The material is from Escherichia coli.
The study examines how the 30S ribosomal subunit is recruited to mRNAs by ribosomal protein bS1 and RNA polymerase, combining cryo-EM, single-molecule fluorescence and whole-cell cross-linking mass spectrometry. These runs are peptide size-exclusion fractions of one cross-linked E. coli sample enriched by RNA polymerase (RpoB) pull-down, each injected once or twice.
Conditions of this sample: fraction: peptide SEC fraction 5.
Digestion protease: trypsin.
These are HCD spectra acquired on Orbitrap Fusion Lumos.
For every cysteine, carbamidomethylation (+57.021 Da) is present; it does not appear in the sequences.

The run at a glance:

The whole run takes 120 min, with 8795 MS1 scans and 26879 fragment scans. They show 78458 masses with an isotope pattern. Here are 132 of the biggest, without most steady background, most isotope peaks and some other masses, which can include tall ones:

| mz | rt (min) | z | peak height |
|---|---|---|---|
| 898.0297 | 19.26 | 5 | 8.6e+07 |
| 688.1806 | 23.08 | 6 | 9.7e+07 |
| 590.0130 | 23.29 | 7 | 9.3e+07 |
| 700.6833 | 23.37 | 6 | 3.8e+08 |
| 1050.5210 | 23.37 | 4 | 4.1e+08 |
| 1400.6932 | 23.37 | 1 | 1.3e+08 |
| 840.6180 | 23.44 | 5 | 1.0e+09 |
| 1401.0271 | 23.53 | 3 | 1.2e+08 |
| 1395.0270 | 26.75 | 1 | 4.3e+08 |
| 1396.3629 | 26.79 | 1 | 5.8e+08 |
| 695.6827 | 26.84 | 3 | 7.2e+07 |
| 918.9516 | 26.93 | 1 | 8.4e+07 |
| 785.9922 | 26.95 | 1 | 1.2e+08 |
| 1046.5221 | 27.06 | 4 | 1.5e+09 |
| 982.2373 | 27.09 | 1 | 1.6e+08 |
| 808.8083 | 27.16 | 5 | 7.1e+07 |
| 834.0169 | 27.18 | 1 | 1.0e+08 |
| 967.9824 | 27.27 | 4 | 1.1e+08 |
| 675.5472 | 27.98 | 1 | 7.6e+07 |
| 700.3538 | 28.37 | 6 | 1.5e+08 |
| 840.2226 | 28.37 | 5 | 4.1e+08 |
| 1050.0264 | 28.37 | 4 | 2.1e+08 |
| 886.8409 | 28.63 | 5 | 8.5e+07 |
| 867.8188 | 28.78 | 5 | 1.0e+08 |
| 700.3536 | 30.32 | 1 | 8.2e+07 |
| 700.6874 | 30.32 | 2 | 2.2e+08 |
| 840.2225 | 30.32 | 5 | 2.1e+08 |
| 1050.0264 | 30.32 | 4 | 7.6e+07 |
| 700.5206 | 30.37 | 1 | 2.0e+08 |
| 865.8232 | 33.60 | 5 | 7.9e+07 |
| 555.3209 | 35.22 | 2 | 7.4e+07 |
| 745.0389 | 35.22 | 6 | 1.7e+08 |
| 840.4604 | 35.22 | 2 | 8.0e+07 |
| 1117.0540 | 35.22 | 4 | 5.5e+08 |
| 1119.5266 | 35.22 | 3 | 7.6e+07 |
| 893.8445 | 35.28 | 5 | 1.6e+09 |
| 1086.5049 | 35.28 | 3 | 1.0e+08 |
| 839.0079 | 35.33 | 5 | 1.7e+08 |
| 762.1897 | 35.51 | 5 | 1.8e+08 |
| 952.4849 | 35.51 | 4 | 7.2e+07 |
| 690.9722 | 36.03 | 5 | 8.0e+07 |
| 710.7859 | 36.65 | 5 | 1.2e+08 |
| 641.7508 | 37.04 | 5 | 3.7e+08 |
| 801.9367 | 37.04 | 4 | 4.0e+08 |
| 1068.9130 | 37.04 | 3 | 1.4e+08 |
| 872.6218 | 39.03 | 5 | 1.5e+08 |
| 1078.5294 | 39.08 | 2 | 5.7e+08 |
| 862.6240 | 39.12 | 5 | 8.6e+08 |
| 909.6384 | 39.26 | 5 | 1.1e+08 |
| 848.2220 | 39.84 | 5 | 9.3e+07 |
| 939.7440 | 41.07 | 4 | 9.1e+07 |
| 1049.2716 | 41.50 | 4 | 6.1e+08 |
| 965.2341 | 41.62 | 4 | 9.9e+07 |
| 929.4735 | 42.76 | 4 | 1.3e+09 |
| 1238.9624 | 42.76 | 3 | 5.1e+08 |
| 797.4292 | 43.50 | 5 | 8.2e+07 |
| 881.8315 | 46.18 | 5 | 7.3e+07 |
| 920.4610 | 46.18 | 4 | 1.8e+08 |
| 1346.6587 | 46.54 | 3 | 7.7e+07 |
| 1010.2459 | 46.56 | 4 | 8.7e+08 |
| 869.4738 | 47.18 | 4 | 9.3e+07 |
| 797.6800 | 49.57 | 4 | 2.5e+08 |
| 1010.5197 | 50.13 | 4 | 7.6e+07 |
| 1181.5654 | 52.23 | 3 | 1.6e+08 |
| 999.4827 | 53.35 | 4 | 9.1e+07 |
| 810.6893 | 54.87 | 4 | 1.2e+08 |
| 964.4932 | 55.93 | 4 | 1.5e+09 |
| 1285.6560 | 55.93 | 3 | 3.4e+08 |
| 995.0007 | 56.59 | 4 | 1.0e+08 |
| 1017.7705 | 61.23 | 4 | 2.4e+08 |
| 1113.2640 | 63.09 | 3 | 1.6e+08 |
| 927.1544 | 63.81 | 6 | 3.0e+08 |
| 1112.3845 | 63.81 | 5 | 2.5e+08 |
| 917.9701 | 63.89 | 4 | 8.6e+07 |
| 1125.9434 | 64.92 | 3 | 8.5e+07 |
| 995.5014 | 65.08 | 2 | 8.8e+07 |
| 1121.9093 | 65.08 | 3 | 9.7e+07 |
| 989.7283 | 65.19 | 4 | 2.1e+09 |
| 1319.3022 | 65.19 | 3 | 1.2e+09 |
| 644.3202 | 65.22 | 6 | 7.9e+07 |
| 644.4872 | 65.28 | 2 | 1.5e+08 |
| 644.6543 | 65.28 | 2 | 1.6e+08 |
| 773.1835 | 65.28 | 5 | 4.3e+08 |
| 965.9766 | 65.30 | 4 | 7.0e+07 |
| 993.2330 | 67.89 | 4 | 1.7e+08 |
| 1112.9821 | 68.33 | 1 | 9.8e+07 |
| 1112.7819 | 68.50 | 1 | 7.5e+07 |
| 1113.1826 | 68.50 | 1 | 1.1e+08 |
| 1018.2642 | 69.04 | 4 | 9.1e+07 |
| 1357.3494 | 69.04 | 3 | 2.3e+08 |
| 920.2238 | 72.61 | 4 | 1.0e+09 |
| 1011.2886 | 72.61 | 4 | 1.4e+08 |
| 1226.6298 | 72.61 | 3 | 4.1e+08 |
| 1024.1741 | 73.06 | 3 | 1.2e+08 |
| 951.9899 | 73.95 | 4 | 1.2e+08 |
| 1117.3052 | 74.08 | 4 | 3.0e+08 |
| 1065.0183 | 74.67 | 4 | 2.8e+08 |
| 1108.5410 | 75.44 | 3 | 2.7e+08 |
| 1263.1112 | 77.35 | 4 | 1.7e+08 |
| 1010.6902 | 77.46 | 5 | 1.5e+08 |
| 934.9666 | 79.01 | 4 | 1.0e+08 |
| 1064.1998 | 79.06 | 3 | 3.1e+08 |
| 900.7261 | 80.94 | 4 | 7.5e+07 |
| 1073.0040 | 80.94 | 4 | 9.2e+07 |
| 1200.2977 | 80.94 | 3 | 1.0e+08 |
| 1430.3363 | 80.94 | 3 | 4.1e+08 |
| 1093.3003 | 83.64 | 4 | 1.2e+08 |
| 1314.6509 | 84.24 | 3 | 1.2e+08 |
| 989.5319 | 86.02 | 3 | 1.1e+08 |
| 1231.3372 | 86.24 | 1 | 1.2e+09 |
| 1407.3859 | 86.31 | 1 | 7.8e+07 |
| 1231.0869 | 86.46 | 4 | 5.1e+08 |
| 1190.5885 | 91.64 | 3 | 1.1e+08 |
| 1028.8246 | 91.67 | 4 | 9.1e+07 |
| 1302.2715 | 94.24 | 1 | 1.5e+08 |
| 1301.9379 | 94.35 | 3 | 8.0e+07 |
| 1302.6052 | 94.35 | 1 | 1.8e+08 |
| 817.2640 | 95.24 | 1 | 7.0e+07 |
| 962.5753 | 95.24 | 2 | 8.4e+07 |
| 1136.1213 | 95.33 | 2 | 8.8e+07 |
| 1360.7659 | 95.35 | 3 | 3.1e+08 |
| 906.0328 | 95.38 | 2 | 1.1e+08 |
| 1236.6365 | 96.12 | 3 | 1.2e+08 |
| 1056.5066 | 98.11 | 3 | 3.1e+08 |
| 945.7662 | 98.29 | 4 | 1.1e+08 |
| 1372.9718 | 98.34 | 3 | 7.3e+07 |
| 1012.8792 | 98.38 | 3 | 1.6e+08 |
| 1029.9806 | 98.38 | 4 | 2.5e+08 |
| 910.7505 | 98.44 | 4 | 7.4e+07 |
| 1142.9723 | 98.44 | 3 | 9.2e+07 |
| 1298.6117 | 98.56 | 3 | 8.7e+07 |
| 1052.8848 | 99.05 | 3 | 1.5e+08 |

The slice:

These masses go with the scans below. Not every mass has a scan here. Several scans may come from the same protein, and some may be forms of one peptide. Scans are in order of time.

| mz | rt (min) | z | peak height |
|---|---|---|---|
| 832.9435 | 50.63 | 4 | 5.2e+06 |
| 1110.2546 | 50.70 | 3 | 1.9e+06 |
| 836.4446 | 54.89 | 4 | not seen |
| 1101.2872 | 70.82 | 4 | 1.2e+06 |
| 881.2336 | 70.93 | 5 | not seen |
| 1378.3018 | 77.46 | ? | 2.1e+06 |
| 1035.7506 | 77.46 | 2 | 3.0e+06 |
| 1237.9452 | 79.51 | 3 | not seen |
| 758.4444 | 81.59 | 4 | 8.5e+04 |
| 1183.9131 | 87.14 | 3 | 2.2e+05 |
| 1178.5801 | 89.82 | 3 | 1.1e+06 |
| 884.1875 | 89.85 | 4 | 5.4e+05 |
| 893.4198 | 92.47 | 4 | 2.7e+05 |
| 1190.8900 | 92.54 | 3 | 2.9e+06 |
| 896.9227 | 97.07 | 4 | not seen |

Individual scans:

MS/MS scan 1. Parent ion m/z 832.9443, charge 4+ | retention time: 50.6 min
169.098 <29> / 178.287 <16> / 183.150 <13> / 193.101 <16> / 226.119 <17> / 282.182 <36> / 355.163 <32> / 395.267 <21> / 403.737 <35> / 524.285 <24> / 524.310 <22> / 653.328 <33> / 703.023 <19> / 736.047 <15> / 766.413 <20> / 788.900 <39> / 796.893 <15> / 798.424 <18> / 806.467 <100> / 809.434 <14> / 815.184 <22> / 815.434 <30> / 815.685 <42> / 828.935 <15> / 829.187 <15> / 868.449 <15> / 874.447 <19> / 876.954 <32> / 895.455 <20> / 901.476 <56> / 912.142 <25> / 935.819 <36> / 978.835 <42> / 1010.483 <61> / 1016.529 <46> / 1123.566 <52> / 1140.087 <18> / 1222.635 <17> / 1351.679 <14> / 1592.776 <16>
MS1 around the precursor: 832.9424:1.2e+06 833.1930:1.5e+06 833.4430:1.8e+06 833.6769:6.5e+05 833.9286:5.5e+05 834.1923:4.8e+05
Peaks accounted for:
806.467	y7
403.737	y7²⁺
809.434	y14²⁺
901.476	y16²⁺
1140.087	y20²⁺
874.447	y23³⁺
912.142	y24³⁺
935.819	y25³⁺
978.835	y26³⁺
1016.529	y27³⁺
815.184	y29⁴⁺
169.098	b2
282.182	b3
395.267	b4
524.310	b5
815.434	y29⁴⁺ isotope
815.685	y29⁴⁺ 2nd isotope
Best match: APILEALNDLGYEKPSPIQAECIPHLLNGR, probable, 90%
Protein: ATP-dependent RNA helicase DeaD (deaD, Q8XA87)

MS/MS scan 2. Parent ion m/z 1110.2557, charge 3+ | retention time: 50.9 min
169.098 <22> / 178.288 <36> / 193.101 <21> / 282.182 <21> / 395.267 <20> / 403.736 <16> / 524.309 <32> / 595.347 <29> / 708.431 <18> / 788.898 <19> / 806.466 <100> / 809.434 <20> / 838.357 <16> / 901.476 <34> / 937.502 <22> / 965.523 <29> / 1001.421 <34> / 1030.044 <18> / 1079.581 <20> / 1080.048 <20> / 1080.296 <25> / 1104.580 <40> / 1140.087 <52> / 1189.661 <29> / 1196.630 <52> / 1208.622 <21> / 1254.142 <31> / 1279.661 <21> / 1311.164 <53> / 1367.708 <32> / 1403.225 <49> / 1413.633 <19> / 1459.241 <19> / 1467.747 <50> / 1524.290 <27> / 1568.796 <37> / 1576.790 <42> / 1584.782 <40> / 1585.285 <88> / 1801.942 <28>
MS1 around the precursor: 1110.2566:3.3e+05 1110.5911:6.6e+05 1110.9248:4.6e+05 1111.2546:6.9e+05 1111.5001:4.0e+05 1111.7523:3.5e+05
The same neutral mass as scan 1, at another charge and at about the same time. Recurring here: that scan's b3, b4, b5, y7, y7²⁺, y14²⁺, y16²⁺ and y20²⁺.
Peaks accounted for:
806.466	y7
403.736	y7²⁺
1079.581	y9
1208.622	y10
1279.661	y11
809.434	y14²⁺
1801.942	y16
901.476	y16²⁺
965.523	y17²⁺
1030.044	y18²⁺
1140.087	y20²⁺
1196.630	y21²⁺
1254.142	y22²⁺
1311.164	y23²⁺
1367.708	y24²⁺
1403.225	y25²⁺
1467.747	y26²⁺
1524.290	y27²⁺
169.098	b2
282.182	b3
395.267	b4
524.309	b5
595.347	b6
708.431	b7
937.502	b9
1459.241	y26-NH3²⁺
1104.580	parent-NH3³⁺
Best match: APILEALNDLGYEKPSPIQAECIPHLLNGR, secure, 99%
Protein: ATP-dependent RNA helicase DeaD (deaD, Q8XA87)

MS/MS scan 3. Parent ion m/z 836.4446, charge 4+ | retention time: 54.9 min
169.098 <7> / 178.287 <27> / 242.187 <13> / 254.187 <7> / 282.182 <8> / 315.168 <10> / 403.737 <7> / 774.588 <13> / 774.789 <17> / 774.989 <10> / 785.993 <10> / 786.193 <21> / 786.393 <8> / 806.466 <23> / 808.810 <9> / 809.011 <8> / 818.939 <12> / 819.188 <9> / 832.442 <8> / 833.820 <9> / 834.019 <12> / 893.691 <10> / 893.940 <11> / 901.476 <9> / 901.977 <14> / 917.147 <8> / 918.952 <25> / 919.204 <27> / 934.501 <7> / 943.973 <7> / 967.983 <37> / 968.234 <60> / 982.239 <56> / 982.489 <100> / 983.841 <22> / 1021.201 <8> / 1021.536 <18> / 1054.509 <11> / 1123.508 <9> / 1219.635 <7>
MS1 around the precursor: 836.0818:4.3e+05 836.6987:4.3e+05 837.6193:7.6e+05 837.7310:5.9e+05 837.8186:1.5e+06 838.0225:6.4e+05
Peaks accounted for:
806.466	y7
403.737	y7²⁺
901.476	y16²⁺
1021.201	y27³⁺
169.098	b2
282.182	b3
1021.536	y18-NH3²⁺
254.187	a3
901.977	y16²⁺ isotope
Best match: APILE(me)ALNDLGYEKPSPIQAECIPHLLNGR, outside chance, 15% / APILEALNDLGYE(me)KPSPIQAECIPHLLNGR, outside chance, 10% / APILEALND(me)LGYEKPSPIQAECIPHLLNGR, outside chance, 5%
The doubt is over which residue is modified.
Protein: ATP-dependent RNA helicase DeaD (deaD, Q8XA87), if the peptide is right

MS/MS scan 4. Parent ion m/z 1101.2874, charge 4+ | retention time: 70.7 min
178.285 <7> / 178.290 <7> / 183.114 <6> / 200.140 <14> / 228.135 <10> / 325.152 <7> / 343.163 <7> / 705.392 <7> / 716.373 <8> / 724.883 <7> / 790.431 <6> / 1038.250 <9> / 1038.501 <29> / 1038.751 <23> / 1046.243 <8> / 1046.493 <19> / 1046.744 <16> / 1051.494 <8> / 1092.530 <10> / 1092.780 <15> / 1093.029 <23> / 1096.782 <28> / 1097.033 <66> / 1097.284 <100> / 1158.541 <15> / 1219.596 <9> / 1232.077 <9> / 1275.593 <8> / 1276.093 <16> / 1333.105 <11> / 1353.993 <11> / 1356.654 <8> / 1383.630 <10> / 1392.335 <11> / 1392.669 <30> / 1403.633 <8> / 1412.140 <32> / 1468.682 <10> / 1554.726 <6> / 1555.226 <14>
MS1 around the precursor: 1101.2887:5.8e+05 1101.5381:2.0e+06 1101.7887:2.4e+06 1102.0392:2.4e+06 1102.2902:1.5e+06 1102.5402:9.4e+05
Peaks accounted for:
705.392	y6
1219.596	y11
1356.654	y12
1158.541	y20²⁺
1232.077	y21²⁺
1275.593	y22²⁺
1333.105	y23²⁺
1383.630	y24²⁺
1412.140	y25²⁺
1468.682	y26²⁺
1554.726	y28²⁺
1353.993	y37³⁺
1392.335	y38³⁺
228.135	b2
343.163	b3
790.431	b15²⁺
1403.633	y25-NH3²⁺
325.152	b3-H2O
724.883	b14-H2O²⁺
200.140	a2
1096.782	parent-H2O⁴⁺
1097.033	parent-NH3⁴⁺
1097.284	parent-NH3⁴⁺ isotope
1276.093	y22²⁺ isotope
1392.669	y38³⁺ isotope
1555.226	y28²⁺ isotope
Best match: QVDPAALTVHYVTALGTDSFSQQMLDAWHGENVDTSLTQR, probable, 90%
Protein: 2-dehydro-3-deoxygluconokinase (kdgK, P37647)

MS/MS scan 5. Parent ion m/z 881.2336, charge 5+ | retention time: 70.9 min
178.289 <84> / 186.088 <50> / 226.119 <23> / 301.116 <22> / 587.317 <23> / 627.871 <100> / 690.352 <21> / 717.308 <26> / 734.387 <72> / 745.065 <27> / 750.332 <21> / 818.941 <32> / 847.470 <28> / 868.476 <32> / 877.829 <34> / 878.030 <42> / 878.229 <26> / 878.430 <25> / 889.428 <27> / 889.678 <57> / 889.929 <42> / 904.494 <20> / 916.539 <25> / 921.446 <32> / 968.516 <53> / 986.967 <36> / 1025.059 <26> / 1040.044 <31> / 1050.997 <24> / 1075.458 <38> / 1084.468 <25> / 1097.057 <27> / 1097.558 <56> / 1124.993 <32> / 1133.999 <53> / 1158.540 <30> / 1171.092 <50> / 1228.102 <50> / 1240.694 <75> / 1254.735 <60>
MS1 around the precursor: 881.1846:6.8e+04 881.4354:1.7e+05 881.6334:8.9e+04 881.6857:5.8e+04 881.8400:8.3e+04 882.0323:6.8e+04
Peaks accounted for:
921.446	y16²⁺
986.967	y17²⁺
1050.997	y18²⁺
1158.540	y20²⁺
818.941	b16²⁺
587.317	y5-NH3
877.829	parent-NH3⁵⁺
878.030	parent-NH3⁵⁺ isotope
878.229	parent-NH3⁵⁺ 2nd isotope
878.430	parent-NH3⁵⁺ 3rd isotope
Best match: QVDPAALTVHYVTALGTDSFSQQMLDAWHGENVDTSLTQR, uncertain, 60%
Protein: 2-dehydro-3-deoxygluconokinase (kdgK, P37647), if the peptide is right

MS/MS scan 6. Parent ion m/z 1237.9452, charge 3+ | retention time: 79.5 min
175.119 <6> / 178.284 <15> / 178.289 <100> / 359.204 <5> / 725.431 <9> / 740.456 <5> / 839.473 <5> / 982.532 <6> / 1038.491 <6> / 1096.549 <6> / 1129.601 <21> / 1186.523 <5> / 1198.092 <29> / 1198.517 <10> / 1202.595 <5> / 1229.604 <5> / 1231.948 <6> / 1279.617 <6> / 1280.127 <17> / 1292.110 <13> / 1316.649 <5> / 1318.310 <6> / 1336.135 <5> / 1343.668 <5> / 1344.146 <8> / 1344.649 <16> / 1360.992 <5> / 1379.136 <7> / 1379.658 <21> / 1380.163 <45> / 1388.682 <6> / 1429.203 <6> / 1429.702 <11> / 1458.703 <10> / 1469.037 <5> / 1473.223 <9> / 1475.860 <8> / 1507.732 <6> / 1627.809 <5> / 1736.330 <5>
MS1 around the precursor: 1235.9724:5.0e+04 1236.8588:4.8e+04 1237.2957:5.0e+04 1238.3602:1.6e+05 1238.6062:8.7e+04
Peaks accounted for:
175.119	y1
1038.491	y9
1198.517	y10
1379.136	y25²⁺
740.456	b7
1231.948	parent-H2O³⁺
Best match: ITEVILATNPTVEGEATANYIAELCAQYDVEASR, uncertain, 60%
Protein: Recombination protein RecR (recR, P0A7H8), if the peptide is right

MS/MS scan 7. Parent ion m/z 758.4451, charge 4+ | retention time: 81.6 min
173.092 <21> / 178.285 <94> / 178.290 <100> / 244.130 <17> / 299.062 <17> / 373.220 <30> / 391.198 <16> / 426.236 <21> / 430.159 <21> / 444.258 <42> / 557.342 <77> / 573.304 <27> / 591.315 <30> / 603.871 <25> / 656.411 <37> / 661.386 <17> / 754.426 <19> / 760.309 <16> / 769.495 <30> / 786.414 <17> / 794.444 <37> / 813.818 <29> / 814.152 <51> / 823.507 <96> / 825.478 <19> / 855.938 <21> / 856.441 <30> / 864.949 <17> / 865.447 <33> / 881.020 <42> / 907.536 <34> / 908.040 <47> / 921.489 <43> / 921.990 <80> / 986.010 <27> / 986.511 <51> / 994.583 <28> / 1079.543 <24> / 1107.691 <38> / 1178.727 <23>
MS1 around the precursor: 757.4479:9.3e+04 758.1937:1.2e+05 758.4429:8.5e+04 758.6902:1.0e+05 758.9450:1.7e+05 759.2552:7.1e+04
Peaks accounted for:
373.220	y3
444.258	y4
557.342	y5
656.411	y6
769.495	y7
1107.691	y10
1178.727	y11
823.507	y15²⁺
881.020	y16²⁺
994.583	y18²⁺
813.818	y22³⁺
173.092	b2
244.130	b3
391.198	b4
591.315	b6
573.304	b6-H2O
814.152	y22³⁺ isotope
Best match: TAAFSLPLLQNLDPELKAPQILVLAPTR at M+1, secure, 98%
Protein: ATP-dependent RNA helicase DeaD (deaD, Q8XA87)

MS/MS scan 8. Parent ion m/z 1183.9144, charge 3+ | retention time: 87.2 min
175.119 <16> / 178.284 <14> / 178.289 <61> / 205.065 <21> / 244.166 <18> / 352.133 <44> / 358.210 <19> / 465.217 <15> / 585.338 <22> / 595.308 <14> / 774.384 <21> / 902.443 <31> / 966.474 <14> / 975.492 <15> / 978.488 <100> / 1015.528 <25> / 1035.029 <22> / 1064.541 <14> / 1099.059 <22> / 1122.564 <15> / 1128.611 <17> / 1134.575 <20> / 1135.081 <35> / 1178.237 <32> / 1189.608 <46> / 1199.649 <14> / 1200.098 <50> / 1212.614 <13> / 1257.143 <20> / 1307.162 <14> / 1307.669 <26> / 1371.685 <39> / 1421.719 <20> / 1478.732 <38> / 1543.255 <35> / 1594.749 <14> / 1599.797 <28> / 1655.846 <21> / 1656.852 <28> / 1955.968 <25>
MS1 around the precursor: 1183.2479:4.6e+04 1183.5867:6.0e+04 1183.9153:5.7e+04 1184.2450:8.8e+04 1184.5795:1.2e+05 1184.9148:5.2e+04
Peaks accounted for:
175.119	y1
585.338	y5
975.492	y9
1122.564	y10
1955.968	y18
978.488	y18²⁺
1035.029	y19²⁺
1099.059	y20²⁺
1134.575	y21²⁺
1200.098	y22²⁺
1307.162	y24²⁺
1371.685	y25²⁺
1478.732	y27²⁺
1543.255	y28²⁺
1599.797	y29²⁺
205.065	b2
352.133	b3
465.217	b4
1594.749	b14
1178.237	parent-NH3³⁺
1135.081	y21²⁺ isotope
1307.669	y24²⁺ isotope
Best match: M(ox)GFIEDVETIMAQIPEGHQTALFSATMPEAIR, probable, 90%
Protein: ATP-dependent RNA helicase DeaD (deaD, Q8XA87)

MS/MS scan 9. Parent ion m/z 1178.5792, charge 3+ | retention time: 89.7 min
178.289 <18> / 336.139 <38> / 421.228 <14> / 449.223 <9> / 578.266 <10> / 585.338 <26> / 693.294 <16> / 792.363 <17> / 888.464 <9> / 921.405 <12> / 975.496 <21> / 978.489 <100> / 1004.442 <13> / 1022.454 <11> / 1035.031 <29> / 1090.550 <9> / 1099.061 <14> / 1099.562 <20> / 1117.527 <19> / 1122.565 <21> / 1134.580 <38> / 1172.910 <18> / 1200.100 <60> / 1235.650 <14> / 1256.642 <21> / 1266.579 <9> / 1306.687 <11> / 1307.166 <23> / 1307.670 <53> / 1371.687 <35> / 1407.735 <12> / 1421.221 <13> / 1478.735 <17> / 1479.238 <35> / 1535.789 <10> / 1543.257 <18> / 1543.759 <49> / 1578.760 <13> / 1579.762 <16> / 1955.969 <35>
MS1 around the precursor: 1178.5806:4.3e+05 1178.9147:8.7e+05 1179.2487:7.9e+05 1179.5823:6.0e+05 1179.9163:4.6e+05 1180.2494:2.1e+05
Against scan 8, this peptide measures about 16.01 Da lighter. Recurring here: that scan's y19²⁺, y20²⁺, y21²⁺, y22²⁺, y24²⁺, y25²⁺, y27²⁺ and y28²⁺. Moved by the same mass: that scan's b4 to 449.223, b14 to 1578.760.
Peaks accounted for:
585.338	y5
888.464	y8
975.496	y9
1122.565	y10
1235.650	y11
1306.687	y12
1407.735	y13
1535.789	y14
1955.969	y18
978.489	y18²⁺
1035.031	y19²⁺
1099.061	y20²⁺
1134.580	y21²⁺
1200.100	y22²⁺
1256.642	y23²⁺
1307.166	y24²⁺
1371.687	y25²⁺
1421.221	y26²⁺
1478.735	y27²⁺
1543.257	y28²⁺
336.139	b3
449.223	b4
578.266	b5
693.294	b6
792.363	b7
921.405	b8
1022.454	b9
1266.579	b11
1578.760	b14
1090.550	y20-NH3²⁺
1004.442	b9-H2O
1117.527	b10-H2O
421.228	a4
1172.910	parent-NH3³⁺
1099.562	y20²⁺ isotope
1307.670	y24²⁺ isotope
1479.238	y27²⁺ isotope
1543.759	y28²⁺ isotope
1579.762	b14 isotope
Best match: MGFIEDVETIMAQIPEGHQTALFSATMPEAIR, secure, 99%
Protein: ATP-dependent RNA helicase DeaD (deaD, Q8XA87)

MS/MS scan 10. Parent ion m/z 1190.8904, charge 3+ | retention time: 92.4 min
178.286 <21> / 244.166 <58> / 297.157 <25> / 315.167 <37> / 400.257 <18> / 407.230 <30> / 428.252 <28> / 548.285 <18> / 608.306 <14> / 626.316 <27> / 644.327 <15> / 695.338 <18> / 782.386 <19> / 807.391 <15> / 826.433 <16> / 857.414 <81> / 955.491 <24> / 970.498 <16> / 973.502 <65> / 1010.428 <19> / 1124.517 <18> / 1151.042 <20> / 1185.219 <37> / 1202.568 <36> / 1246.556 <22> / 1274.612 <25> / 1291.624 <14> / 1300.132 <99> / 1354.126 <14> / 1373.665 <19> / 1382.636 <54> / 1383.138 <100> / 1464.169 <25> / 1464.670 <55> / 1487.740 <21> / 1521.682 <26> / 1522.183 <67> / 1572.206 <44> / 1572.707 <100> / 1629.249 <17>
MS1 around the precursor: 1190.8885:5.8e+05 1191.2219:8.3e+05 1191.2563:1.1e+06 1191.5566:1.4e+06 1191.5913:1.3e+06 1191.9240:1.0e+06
Peaks accounted for:
548.285	y4
1010.428	y8
1246.556	y10
1151.042	y20²⁺
1354.126	y23²⁺
1382.636	y24²⁺
1464.169	y25²⁺
1521.682	y26²⁺
1572.206	y27²⁺
315.167	b3
428.252	b4
644.327	b6
807.391	b7
297.157	b3-H2O
626.316	b6-H2O
400.257	a4
1185.219	parent-NH3³⁺
1383.138	y24²⁺ isotope
1464.670	y25²⁺ isotope
1522.183	y26²⁺ isotope
1572.707	y27²⁺ isotope
Best match: VTNLTDYGCFVEIEEGVEGLVHVSEMDWTNK, probable, 90%
Protein: Small ribosomal subunit protein bS1 (rpsA, P0AG69)

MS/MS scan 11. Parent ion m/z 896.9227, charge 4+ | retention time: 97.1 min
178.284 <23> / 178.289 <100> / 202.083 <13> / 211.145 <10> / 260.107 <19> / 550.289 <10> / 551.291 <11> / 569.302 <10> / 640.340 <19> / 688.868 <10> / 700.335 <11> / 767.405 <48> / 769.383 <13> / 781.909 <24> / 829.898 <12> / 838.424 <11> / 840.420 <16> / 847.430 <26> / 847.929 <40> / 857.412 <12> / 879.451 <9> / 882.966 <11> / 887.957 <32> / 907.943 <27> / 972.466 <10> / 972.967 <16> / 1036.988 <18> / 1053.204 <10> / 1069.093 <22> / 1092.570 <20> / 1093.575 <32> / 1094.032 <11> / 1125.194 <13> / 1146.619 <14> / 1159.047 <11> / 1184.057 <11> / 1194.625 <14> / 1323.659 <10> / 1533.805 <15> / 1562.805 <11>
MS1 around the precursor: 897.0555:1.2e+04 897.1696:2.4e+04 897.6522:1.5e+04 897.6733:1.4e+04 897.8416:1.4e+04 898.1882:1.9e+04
Peaks accounted for:
829.898	y14²⁺
907.943	y16²⁺
972.466	y17²⁺
1036.988	y18²⁺
972.967	y17²⁺ isotope
Best match: VTNLTDYGCFVEIEEGVEGLVHVSE(me)MDWTNK, outside chance, 15% / VTNLTDYGCFVEIEEGVE(me)GLVHVSEMDWTNK, outside chance, 15% / VTNLTDYGCFVEIEEGVEGLVHVSEMD(me)WTNK, outside chance, 5%
The doubt is over which residue is modified.
Protein: Small ribosomal subunit protein bS1 (rpsA, P0AG69), if the peptide is right

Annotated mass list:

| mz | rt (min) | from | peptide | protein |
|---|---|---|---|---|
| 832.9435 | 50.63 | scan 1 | APILEALNDLGYEKPSPIQAECIPHLLNGR | deaD |
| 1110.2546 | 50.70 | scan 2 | APILEALNDLGYEKPSPIQAECIPHLLNGR | deaD |
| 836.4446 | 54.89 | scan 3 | APILE(me)ALNDLGYEKPSPIQAECIPHLLNGR (only a guess) | deaD, if the peptide is right |
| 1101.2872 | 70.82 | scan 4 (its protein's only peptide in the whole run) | QVDPAALTVHYVTALGTDSFSQQMLDAWHGENVDTSLTQR | kdgK (rests on one peptide) |
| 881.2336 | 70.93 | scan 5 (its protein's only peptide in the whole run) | QVDPAALTVHYVTALGTDSFSQQMLDAWHGENVDTSLTQR (uncertain) | kdgK, if the peptide is right (rests on one peptide) |
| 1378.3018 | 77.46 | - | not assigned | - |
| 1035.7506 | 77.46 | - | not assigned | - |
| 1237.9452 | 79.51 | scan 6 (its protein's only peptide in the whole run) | ITEVILATNPTVEGEATANYIAELCAQYDVEASR (uncertain) | recR, if the peptide is right (rests on one peptide) |
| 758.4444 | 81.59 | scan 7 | TAAFSLPLLQNLDPELKAPQILVLAPTR at M+1 | deaD |
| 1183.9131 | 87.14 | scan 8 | M(ox)GFIEDVETIMAQIPEGHQTALFSATMPEAIR | deaD |
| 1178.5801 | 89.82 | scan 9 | MGFIEDVETIMAQIPEGHQTALFSATMPEAIR | deaD |
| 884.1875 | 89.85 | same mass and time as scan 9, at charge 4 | MGFIEDVETIMAQIPEGHQTALFSATMPEAIR | deaD |
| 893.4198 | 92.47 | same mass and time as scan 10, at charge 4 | VTNLTDYGCFVEIEEGVEGLVHVSEMDWTNK | rpsA |
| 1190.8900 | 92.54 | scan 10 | VTNLTDYGCFVEIEEGVEGLVHVSEMDWTNK | rpsA |
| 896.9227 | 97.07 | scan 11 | VTNLTDYGCFVEIEEGVEGLVHVSE(me)MDWTNK (only a guess) | rpsA, if the peptide is right |

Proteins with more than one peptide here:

- Scans 1, 2, 7, 8 and 9: 3 peptides of ATP-dependent RNA helicase DeaD (deaD, Q8XA87). These scans cover residues 15-44, 57-84 and 164-195 of its 629 residues. Scan 3 may belong here too.